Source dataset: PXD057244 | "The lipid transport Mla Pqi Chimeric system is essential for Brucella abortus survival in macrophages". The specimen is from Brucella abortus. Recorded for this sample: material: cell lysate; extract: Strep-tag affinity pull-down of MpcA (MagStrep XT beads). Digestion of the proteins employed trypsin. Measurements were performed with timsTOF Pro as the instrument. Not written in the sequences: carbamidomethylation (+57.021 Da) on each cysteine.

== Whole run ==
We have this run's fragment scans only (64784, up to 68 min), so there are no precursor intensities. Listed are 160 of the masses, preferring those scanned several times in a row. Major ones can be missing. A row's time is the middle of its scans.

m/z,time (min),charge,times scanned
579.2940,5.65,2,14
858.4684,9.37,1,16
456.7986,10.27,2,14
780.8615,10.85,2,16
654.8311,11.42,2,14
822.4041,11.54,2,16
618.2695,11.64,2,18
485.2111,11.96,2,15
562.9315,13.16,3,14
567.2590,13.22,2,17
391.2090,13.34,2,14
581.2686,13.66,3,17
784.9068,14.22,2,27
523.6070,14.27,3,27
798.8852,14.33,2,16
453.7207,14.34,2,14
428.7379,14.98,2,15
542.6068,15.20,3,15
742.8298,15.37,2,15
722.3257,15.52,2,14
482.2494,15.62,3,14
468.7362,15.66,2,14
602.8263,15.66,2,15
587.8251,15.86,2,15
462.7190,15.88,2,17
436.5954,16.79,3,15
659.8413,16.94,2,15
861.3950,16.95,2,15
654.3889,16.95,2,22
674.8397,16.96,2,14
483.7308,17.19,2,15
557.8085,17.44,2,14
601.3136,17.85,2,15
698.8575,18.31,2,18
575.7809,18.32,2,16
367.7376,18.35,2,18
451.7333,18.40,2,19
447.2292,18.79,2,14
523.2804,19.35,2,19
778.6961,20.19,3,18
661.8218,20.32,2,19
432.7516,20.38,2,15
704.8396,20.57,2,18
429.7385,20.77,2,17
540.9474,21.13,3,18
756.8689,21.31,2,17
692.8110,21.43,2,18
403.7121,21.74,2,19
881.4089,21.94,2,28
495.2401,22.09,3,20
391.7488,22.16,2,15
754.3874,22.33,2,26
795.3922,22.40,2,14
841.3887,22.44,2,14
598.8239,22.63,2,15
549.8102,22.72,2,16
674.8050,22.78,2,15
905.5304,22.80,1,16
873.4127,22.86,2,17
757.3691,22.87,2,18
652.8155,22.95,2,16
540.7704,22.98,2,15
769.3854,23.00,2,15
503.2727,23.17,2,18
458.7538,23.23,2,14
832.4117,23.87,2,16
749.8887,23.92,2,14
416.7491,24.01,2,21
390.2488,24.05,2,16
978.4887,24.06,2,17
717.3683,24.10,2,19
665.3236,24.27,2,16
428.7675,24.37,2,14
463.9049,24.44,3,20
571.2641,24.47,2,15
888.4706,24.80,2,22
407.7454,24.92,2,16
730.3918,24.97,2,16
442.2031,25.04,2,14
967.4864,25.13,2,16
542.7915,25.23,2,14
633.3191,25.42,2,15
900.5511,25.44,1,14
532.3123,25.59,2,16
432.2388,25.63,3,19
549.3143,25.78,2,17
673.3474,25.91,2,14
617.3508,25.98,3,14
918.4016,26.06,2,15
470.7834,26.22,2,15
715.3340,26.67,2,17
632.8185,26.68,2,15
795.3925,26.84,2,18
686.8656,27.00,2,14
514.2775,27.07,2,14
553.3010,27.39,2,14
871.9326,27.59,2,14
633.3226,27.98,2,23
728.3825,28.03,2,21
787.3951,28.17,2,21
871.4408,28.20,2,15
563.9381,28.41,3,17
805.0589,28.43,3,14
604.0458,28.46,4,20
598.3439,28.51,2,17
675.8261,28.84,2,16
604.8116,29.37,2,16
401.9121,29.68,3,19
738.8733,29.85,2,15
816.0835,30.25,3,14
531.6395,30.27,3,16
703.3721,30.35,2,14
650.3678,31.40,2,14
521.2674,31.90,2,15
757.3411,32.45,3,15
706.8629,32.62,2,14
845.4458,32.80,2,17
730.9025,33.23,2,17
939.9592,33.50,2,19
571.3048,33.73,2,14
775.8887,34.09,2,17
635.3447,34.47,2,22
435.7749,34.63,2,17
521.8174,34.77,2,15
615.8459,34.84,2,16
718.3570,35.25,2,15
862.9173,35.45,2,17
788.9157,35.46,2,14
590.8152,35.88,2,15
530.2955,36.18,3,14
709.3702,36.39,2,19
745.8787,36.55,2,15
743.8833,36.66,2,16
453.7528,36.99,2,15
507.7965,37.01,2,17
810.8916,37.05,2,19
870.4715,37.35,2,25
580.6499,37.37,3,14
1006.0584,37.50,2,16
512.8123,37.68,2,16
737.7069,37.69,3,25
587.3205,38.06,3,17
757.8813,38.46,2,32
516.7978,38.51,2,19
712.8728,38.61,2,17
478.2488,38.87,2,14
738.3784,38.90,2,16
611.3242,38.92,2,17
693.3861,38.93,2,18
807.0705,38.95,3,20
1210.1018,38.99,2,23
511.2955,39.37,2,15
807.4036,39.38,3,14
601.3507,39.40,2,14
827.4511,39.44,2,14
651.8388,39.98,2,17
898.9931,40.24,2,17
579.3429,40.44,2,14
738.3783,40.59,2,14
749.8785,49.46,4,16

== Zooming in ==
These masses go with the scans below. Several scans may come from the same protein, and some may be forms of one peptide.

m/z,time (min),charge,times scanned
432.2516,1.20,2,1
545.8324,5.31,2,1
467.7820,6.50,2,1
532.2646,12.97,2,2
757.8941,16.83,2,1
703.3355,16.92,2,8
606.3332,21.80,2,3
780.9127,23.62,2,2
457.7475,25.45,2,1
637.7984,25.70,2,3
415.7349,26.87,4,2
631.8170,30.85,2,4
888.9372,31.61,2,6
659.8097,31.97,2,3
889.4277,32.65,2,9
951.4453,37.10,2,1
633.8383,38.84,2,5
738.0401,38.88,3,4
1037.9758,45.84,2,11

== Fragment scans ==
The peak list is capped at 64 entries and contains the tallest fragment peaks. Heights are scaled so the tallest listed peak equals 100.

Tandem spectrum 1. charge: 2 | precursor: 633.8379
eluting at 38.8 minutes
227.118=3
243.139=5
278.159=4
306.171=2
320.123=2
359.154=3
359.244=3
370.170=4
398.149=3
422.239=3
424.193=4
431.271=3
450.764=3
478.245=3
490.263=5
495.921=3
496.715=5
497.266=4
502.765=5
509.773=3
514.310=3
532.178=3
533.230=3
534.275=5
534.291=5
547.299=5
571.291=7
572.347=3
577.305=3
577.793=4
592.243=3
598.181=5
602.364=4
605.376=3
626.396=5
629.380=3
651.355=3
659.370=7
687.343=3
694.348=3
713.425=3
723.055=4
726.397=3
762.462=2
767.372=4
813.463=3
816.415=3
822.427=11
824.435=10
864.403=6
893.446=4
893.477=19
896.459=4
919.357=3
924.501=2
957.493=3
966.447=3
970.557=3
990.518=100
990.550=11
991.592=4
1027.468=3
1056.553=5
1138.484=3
Identified fragments:
359.244: y3 +LAR
605.376: y5 +FV
822.427: y7 +GC
893.477: y8 +A
990.518: y9 +P
577.305: y10++ +Y
431.271: FVLA internal
Possible peptides:
#1 LYPAGCFVLAR	very strong

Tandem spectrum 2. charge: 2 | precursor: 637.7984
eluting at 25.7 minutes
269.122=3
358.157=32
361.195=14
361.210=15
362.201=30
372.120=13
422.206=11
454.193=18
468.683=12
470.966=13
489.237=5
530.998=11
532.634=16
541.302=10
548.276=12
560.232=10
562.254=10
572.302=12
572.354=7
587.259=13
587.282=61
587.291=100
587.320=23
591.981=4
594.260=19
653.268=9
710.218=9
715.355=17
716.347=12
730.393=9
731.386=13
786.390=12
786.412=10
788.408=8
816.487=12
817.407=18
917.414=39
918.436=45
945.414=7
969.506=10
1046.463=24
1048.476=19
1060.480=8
Identified fragments:
361.195: y2 +WR
587.291: y4 +PE
715.355: y5 +Q
786.390: y6 +A
917.414: y7 +M
1046.463: y8 +E
358.157: b3 +VEE
560.232: b5 +MA
Possible peptides:
#1 VEEMAQPEWR	very strong

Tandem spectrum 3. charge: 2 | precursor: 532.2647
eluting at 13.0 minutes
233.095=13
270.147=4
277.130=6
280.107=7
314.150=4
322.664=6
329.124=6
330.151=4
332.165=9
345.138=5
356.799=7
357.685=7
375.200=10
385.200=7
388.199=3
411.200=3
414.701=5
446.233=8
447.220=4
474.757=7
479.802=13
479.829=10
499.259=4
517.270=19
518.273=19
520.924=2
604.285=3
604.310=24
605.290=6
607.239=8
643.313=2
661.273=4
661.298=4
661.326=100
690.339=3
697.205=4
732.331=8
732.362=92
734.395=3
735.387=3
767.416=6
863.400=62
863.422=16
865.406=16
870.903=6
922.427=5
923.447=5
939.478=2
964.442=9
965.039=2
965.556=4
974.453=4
Identified fragments:
375.200: y3 +EAR
446.233: y4 +A
517.270: y5 +A
604.310: y6 +S
661.326: y7 +G
732.362: y8 +A
863.400: y9 +M
964.442: y10 +T
332.165: b3 +VTM
499.259: y5-H2O
643.313: y7-H2O
357.685: y8-H2O++
314.150: b3-H2O
233.095: TM internal
Possible peptides:
#1 VTMAGSAAEAR	very strong

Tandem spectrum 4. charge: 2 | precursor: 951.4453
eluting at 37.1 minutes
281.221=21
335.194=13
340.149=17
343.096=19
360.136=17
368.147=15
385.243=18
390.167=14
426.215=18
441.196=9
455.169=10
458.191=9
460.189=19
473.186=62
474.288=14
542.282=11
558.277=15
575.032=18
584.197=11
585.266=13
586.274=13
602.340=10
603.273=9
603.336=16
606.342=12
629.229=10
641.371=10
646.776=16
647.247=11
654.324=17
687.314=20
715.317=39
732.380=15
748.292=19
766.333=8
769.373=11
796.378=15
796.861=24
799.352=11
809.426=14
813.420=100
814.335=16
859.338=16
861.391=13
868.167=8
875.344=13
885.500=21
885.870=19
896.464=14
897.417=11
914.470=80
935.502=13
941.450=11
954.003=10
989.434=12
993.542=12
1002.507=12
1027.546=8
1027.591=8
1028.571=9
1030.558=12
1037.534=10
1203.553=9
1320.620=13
Identified fragments:
813.420: y8
914.470: y9 +T
1027.546: y10 +I
473.186: b4
586.274: b5 +I
715.317: b6 +E
875.344: b7 +C
896.464: y9-H2O
340.149: b3-H2O
558.277: a5
687.314: a6
Possible peptides:
#1 DIEDIECITPDQAGVAR	strong

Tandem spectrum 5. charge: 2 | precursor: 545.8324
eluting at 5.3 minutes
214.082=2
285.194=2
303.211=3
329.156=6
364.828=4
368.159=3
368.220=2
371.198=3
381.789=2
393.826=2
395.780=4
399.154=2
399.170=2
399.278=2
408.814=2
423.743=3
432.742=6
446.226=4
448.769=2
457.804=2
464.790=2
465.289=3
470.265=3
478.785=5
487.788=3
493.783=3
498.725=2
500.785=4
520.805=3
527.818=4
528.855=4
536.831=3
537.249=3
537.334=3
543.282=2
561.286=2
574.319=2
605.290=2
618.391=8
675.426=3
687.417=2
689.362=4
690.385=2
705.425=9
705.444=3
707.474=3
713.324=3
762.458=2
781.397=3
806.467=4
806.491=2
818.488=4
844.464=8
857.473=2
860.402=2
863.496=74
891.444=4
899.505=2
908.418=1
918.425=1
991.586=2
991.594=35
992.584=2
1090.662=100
Identified fragments:
303.211: y2 +KR
618.391: y5 +TTL
705.425: y6 +S
806.467: y7 +T
863.496: y8 +G
991.586: y9 +K
285.194: b3 +VKG
574.319: b6 +TST
399.278: y3-NH3
687.417: y6-H2O
423.743: y8-NH3++
487.788: y9-NH3++
899.505: b9-NH3
536.831: precursor-H2O++
1090.662: precursor
537.334: precursor-H2O++ iso1
992.584: y9 iso1
Possible peptides:
#1 VKGTSTTLKR	very strong

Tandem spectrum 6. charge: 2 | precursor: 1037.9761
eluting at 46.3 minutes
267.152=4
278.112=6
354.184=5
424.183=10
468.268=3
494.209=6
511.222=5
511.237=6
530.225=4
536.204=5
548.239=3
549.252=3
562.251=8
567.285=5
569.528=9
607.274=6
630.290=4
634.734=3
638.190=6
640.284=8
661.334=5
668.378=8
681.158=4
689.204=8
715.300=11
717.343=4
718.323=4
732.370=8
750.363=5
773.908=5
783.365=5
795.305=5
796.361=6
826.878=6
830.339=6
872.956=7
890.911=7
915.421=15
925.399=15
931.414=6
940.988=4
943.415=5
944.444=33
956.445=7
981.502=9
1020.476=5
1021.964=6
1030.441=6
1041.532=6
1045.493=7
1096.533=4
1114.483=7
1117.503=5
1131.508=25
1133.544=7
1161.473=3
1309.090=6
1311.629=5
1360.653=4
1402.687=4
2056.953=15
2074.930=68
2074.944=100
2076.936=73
Identified fragments: no ion series assigned
Possible peptides: unassigned

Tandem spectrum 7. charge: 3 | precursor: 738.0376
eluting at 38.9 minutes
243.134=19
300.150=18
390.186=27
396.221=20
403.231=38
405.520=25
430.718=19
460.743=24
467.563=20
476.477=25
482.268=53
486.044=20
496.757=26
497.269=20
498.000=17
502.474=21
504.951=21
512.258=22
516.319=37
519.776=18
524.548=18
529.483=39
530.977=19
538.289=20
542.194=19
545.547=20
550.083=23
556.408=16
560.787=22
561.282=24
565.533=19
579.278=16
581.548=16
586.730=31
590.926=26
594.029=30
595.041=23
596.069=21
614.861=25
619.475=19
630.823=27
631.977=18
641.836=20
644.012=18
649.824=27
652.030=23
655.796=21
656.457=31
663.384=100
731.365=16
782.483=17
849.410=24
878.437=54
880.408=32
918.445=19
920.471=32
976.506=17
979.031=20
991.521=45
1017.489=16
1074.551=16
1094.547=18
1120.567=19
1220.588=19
Identified fragments: no ion series assigned
Possible peptides: none found
Seems to contain ions of: LGEHNIDVLEGNEQFINAAK, charge 3, m/z 737.71; its peaks: y4 403.231, y6 663.384, b8 878.437, b9 991.521, b10 1120.567, y11 1220.588

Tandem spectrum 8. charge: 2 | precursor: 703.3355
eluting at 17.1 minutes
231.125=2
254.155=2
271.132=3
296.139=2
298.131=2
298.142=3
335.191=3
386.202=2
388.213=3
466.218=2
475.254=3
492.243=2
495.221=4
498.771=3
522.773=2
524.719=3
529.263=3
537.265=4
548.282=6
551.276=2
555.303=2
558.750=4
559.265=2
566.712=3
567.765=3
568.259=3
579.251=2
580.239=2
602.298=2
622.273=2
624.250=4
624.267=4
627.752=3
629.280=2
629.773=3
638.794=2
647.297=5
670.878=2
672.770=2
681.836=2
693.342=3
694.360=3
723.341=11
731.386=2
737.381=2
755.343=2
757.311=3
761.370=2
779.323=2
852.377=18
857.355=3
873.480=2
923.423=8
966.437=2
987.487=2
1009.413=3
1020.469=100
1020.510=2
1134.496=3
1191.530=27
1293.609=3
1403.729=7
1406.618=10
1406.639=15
Identified fragments:
335.191: y3 +STK
495.221: y4 +C
624.267: y5 +E
723.341: y6 +V
852.377: y7 +E
923.423: y8 +A
1020.469: y9 +P
1134.496: y10 +N
567.765: y10++
1191.530: y11 +G
386.202: b4
558.750: y10-H2O++
254.155: b3-H2O
537.265: b6-NH3
298.142: PAE internal
Possible peptides:
#1 LTGNPAEVECSTK	very strong

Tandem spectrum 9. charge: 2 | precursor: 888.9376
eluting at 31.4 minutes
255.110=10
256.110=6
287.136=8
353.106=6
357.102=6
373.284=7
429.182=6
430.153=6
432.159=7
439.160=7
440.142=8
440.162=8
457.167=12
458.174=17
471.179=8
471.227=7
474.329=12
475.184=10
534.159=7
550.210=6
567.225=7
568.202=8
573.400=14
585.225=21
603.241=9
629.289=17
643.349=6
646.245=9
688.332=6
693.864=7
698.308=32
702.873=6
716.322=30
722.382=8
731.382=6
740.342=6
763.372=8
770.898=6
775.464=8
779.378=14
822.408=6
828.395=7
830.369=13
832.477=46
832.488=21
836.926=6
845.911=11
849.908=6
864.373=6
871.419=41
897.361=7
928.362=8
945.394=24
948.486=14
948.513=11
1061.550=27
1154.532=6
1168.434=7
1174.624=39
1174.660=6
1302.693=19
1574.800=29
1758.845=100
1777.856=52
Identified fragments:
373.284: y3 +LIK
474.329: y4 +T
573.400: y5 +V
775.464: y7 +DS
832.477: y8 +G
1061.550: y10 +ND
1174.624: y11 +L
1302.693: y12 +Q
1574.800: y15 +NGT
475.184: b5
603.241: b6 +Q
716.322: b7 +L
830.369: b8 +N
945.394: b9 +D
693.864: y13-NH3++
722.382: y14-NH3++
779.378: y15-NH3++
822.408: y16-H2O++
357.102: b4-NH3
457.167: b5-H2O
585.225: b6-H2O
698.308: b7-H2O
928.362: b9-NH3
688.332: a7
287.136: GTQ internal
Possible peptides:
#1 DSNGTQLNDGDSVTLIK	very strong

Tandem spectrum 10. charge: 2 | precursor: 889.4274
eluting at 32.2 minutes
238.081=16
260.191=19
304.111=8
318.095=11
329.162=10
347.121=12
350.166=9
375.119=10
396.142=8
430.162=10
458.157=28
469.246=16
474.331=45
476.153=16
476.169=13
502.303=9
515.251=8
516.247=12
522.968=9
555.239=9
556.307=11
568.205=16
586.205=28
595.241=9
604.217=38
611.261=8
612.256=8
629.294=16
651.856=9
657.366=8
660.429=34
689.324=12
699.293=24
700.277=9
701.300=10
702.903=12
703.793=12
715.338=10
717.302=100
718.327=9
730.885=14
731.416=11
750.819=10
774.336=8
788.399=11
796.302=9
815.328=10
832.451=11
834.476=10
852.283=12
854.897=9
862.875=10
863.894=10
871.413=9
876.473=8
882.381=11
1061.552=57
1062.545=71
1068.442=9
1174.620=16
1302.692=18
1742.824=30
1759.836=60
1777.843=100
Compared with scan 9, this peptide measures about 0.98 Da heavier. The peaks in common include that scan's y4, y10, y11 and y12. Moved by the same mass: that scan's b5 to 476.169, b6 to 604.217, b7 to 717.302.
Identified fragments:
474.331: y4
660.429: y6 +SV
1061.552: y10
1174.620: y11 +L
1302.692: y12 +Q
651.856: y12++
730.885: y14++ +GT
788.399: y15++ +N[+0.9840]
318.095: b3 +DSN[+0.9840]
375.119: b4 +G
476.169: b5 +T
604.217: b6 +Q
717.302: b7 +L
458.157: b5-H2O
586.205: b6-H2O
699.293: b7-H2O
700.277: b7-NH3
347.121: a4
1777.843: precursor
Possible peptides:
#1 DSN[+0.9840]GTQLNDGDSVTLIK	very strong

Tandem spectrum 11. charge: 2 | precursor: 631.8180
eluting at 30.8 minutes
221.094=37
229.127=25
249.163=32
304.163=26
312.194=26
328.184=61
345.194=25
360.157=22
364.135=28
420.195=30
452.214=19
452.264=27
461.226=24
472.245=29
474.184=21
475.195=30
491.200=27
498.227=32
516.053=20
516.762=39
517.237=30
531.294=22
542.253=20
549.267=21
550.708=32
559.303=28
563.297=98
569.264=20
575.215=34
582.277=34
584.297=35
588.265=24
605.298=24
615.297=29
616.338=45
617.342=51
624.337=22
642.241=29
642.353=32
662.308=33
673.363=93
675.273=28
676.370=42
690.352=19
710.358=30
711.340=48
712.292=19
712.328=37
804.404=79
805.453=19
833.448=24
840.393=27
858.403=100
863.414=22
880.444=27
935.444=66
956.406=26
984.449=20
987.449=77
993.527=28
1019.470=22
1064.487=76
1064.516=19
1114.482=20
Identified fragments:
304.163: y2 +ER
616.338: y5 +LQA
673.363: y6 +G
804.404: y7 +M
935.444: y8 +M
1064.487: y9 +E
582.277: y10++ +V
328.184: b3 +VVE
360.157: VEM internal
491.200: VEMM internal
Possible peptides:
#1 VVEMMGLQAER	very strong

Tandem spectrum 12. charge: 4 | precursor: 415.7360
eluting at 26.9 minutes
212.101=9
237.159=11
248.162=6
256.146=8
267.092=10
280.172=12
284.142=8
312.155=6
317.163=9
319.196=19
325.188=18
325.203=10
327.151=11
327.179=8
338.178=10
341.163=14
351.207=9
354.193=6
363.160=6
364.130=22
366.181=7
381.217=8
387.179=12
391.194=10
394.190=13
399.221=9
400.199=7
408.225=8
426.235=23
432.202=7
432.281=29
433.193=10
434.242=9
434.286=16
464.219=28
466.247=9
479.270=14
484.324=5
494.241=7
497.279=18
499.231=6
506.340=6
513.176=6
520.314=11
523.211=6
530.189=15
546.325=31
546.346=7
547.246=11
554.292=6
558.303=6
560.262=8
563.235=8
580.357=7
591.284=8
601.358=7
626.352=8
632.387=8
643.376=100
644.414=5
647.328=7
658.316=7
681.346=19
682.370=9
Identified fragments: no ion series assigned
Possible peptides: unidentified

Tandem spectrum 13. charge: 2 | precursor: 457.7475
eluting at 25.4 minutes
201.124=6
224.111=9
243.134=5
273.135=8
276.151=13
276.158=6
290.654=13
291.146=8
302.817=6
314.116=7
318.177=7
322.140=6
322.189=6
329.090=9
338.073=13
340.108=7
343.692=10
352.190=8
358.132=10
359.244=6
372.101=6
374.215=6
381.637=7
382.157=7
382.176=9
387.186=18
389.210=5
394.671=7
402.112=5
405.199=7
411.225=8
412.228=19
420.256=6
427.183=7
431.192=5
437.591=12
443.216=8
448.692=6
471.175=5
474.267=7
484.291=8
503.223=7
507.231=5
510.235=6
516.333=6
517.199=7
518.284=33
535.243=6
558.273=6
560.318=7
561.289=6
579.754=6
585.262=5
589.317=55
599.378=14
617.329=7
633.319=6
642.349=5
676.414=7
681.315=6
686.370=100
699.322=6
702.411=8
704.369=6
Identified fragments:
276.158: y2 +EK
405.199: y3 +E
518.284: y4 +L
589.317: y5 +A
686.370: y6 +P
343.692: y6++
387.186: y3-H2O
201.124: a2
411.225: PALE internal
443.216: ALEE internal
Possible peptides:
#1 DLPALEEK	very strong

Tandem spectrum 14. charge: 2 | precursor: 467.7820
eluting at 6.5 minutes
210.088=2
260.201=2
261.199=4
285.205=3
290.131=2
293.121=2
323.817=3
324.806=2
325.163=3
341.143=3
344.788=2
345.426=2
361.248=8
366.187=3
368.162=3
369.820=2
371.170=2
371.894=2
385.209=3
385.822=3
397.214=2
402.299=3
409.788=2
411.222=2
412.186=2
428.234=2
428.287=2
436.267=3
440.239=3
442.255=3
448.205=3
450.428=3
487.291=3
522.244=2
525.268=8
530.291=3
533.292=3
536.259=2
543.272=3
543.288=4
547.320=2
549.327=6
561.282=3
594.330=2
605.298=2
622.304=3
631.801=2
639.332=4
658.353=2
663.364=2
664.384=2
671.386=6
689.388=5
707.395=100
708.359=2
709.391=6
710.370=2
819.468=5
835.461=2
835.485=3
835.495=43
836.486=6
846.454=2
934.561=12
Compared with scan 5, this peptide measures about 156.10 Da lighter. Moved by the same mass: scan 5's y6 to 549.327 (y5 here), y8 to 707.395 (y7 here), y9 to 835.485 (y8 here).
Identified fragments:
260.201: y2 +LK
361.248: y3 +T
549.327: y5 +ST
707.395: y7 +GT
835.485: y8 +K
689.388: y7-H2O
658.353: b7-NH3
934.561: precursor
Possible peptides:
#1 VKGTSTTLK	very strong

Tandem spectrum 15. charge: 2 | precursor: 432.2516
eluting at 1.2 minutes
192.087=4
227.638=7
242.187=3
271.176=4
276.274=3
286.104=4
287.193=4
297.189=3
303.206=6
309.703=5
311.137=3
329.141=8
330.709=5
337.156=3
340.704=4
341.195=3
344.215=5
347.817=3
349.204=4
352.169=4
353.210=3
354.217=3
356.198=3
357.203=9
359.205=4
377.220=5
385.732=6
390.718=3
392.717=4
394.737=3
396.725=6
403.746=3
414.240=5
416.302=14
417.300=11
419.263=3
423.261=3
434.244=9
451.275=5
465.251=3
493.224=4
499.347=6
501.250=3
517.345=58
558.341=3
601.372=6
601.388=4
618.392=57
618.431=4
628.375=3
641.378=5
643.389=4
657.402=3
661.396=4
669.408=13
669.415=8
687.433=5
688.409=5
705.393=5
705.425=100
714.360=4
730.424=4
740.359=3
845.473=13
Identified fragments:
416.302: y3 +LKR
517.345: y4 +T
618.392: y5 +T
309.703: y5++
705.425: y6 +S
353.210: y6++
403.746: y7++ +T
601.372: y5-NH3
688.409: y6-NH3
344.215: y6-H2O++
394.737: y7-H2O++
329.141: b4-H2O
242.187: LK internal
Possible peptides:
#1 GTSTTLKR	very strong

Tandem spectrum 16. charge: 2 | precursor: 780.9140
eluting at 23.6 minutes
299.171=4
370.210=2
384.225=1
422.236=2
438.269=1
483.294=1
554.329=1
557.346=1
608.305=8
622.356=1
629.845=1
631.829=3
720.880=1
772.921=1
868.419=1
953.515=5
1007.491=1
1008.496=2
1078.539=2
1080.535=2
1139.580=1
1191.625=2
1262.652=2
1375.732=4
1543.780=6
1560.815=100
Identified fragments: no ion series assigned
Possible peptides: none found

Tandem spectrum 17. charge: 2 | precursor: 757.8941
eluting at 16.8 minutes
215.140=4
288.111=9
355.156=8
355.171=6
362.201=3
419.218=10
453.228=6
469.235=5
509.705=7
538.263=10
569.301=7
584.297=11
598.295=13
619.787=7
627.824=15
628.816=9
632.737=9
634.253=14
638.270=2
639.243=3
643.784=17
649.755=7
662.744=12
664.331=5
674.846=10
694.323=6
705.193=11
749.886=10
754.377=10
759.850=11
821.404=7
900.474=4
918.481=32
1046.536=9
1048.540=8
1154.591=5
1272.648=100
Identified fragments:
362.201: y3 +NTK
918.481: y9
1046.536: y10 +Q
1272.648: y12 +PE
469.235: b4
694.323: b6 +QP
900.474: y9-H2O
627.824: y12-H2O++
215.140: a2
355.156: PEQ internal
Possible peptides:
#1 IEPEQPATTSVNTK	strong

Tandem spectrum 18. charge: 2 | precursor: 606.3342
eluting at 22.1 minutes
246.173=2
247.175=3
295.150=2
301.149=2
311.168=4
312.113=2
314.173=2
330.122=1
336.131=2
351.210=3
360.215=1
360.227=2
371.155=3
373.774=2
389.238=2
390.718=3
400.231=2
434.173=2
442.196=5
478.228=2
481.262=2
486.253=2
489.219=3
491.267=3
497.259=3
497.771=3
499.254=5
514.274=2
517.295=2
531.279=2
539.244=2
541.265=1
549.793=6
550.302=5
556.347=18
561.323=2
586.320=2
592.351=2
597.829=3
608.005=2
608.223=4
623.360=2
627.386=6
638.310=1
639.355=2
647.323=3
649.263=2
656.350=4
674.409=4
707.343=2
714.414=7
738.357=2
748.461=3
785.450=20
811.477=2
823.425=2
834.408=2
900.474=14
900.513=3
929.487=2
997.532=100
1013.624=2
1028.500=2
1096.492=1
Identified fragments:
360.227: y3 +NVK
556.347: y5 +PV
627.386: y6 +A
714.414: y7 +S
785.450: y8 +A
900.474: y9 +D
997.532: y10 +P
549.793: y11++ +T
638.310: b7-H2O
597.829: precursor-NH3++
371.155: PDAS internal
442.196: PDASA internal
539.244: PDASAP internal
Possible peptides:
#1 LTPDASAPVNVK	very strong
Another precursor seems to contribute: AIESHLATLEK, charge 2, m/z 606.34; its peaks: b3 314.173, y3 389.238, y5 561.323, y6 674.409, b8 823.425

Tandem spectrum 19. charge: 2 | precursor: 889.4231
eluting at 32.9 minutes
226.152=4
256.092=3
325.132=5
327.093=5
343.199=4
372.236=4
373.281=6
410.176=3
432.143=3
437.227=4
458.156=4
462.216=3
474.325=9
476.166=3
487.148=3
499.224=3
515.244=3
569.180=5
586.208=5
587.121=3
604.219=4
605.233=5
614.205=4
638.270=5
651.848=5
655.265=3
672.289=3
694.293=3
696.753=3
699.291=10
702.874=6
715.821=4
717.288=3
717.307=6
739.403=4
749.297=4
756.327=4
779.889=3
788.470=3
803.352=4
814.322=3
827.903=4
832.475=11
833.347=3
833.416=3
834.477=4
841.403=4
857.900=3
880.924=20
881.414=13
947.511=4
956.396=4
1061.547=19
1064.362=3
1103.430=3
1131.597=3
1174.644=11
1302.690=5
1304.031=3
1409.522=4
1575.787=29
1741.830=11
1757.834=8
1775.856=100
Same precursor as scan 10. The peaks in common include that scan's b5, b6, b7, y4, y10, y11, y12 and y12++.
Identified fragments:
373.281: y3 +LIK
474.325: y4 +T
832.475: y8
947.511: y9 +D
1061.547: y10 +N
1174.644: y11 +L
1302.690: y12 +Q
651.848: y12++
1575.787: y15 +N[+0.9840]GT
476.166: b5
604.219: b6 +Q
717.307: b7 +L
779.889: y15-NH3++
458.156: b5-H2O
586.208: b6-H2O
699.291: b7-H2O
814.322: b8-NH3
880.924: precursor-NH3++
343.199: TQL internal
Possible peptides:
#1 DSN[+0.9840]GTQLNDGDSVTLIK	strong

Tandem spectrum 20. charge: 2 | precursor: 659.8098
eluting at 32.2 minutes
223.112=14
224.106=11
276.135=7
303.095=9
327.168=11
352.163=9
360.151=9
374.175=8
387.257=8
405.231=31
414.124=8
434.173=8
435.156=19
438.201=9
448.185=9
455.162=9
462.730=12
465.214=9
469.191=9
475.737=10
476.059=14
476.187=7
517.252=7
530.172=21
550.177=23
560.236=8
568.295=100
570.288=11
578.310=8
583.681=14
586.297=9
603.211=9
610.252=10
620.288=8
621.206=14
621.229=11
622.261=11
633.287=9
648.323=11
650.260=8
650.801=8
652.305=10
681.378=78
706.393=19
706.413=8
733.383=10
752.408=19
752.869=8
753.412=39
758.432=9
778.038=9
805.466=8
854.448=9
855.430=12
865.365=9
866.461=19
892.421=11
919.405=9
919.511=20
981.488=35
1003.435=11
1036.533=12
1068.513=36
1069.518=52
Identified fragments:
405.231: y3 +MVR
568.295: y4 +Y
681.378: y5 +L
866.461: y7 +NA
981.488: y8 +D
1068.513: y9 +S
435.156: b4-H2O
550.177: b5-NH3
223.112: a2
650.801: precursor-H2O++
Possible peptides:
#1 SYSDNALYMVR	very strong

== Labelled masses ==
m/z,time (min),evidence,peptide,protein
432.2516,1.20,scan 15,GTSTTLKR,phnA
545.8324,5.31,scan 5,VKGTSTTLKR,phnA
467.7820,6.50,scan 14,VKGTSTTLK,phnA
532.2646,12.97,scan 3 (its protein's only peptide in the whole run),VTMAGSAAEAR,Flagellar transcriptional regulator FtcR (Q57BZ4) (rests on one peptide)
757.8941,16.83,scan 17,IEPEQPATTSVNTK,Glutamine synthetase family protein (Q578P8)
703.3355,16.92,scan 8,LTGNPAEVECSTK,phnA
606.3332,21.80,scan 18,LTPDASAPVNVK,Glutamine synthetase family protein (Q578P8)
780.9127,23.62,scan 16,not assigned,-
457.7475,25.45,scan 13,DLPALEEK,"Acetyltransferase, GNAT family (Q57BJ6)"
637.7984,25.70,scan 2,VEEMAQPEWR,"Acetyltransferase, GNAT family (Q57BJ6)"
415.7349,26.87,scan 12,not assigned,-
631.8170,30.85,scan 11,VVEMMGLQAER,"Acetyltransferase, GNAT family (Q57BJ6)"
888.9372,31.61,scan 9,DSNGTQLNDGDSVTLIK,phnA
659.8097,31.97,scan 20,SYSDNALYMVR,"Acetyltransferase, GNAT family (Q57BJ6)"
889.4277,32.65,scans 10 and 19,DSN[+0.9840]GTQLNDGDSVTLIK,phnA
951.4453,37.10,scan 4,DIEDIECITPDQAGVAR,Glutamine synthetase family protein (Q578P8)
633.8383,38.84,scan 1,LYPAGCFVLAR,"Acetyltransferase, GNAT family (Q57BJ6)"
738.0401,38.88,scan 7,not assigned,-
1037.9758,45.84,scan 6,not assigned,-

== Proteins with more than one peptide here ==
- Scans 1, 2, 11, 13 and 20: 5 peptides of Acetyltransferase, GNAT family (BruAb1_1669, Q57BJ6). These scans cover residues 2-11, 45-55, 110-120, 147-154 and 157-167 of its 169 residues.
- Scans 4, 17 and 18: 3 peptides of Glutamine synthetase family protein (BruAb2_0464, Q578P8). These scans cover residues 42-58, 340-351 and 403-416 of its 476 residues.
- Scans 5, 8, 9, 10, 14, 15 and 19: 5 peptides of PhnA protein (phnA, Q57C48). These scans cover residues 8-24, 28-37 and 46-58 of its 73 residues.